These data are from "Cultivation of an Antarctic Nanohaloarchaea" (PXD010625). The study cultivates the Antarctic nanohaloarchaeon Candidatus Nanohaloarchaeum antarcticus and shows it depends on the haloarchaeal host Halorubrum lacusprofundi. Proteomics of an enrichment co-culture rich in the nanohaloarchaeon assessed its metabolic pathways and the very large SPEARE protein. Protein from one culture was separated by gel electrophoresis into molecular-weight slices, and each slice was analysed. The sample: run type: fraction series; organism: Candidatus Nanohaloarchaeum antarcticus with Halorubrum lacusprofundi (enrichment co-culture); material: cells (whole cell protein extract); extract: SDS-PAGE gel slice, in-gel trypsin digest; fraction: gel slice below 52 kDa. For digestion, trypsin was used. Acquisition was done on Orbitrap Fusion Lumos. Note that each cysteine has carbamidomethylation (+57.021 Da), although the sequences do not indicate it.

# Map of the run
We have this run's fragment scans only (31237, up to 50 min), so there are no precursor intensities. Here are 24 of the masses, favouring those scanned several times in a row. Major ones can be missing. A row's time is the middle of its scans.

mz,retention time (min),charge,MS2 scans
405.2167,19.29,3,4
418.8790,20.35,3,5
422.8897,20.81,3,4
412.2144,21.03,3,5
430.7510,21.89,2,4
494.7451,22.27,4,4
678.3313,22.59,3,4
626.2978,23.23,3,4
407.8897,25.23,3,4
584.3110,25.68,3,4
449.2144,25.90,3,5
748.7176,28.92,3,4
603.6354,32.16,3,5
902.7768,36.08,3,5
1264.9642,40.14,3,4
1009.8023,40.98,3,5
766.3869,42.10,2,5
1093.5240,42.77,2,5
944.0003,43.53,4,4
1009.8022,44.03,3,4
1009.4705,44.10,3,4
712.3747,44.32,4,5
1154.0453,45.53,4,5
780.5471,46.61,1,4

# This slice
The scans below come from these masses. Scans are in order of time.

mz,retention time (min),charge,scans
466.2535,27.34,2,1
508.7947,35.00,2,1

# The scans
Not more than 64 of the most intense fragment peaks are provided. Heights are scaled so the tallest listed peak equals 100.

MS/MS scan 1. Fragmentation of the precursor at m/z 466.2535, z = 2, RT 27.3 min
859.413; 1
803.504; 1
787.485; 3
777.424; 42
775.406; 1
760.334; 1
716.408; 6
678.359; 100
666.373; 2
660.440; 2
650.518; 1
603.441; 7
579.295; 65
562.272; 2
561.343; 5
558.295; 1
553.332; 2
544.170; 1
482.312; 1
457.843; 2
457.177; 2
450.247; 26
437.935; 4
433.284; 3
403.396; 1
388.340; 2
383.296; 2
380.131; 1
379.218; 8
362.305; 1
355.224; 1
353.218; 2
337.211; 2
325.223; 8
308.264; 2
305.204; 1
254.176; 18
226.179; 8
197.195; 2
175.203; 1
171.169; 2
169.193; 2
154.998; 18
Proposed sequence: GPVVEAGFR (confident, 99%)
Fragment annotation: {"325.22": "a4+", "353.22": "b4+", "379.22": "y3+", "450.25": "y4+", "562.27": "y5-NH3+", "579.30": "y5+", "678.36": "y6+", "777.42": "y7+"}

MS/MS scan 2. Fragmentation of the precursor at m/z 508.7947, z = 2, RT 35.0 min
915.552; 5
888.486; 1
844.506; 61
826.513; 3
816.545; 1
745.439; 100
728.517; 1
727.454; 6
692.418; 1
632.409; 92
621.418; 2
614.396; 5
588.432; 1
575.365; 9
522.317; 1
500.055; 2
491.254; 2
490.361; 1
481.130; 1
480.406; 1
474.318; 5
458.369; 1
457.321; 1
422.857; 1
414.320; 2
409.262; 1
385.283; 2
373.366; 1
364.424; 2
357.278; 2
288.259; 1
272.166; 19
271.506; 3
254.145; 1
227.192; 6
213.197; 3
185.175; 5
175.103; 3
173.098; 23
Proposed sequence: none found

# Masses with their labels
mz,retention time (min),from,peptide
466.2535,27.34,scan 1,GPVVEAGFR
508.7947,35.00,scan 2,unassigned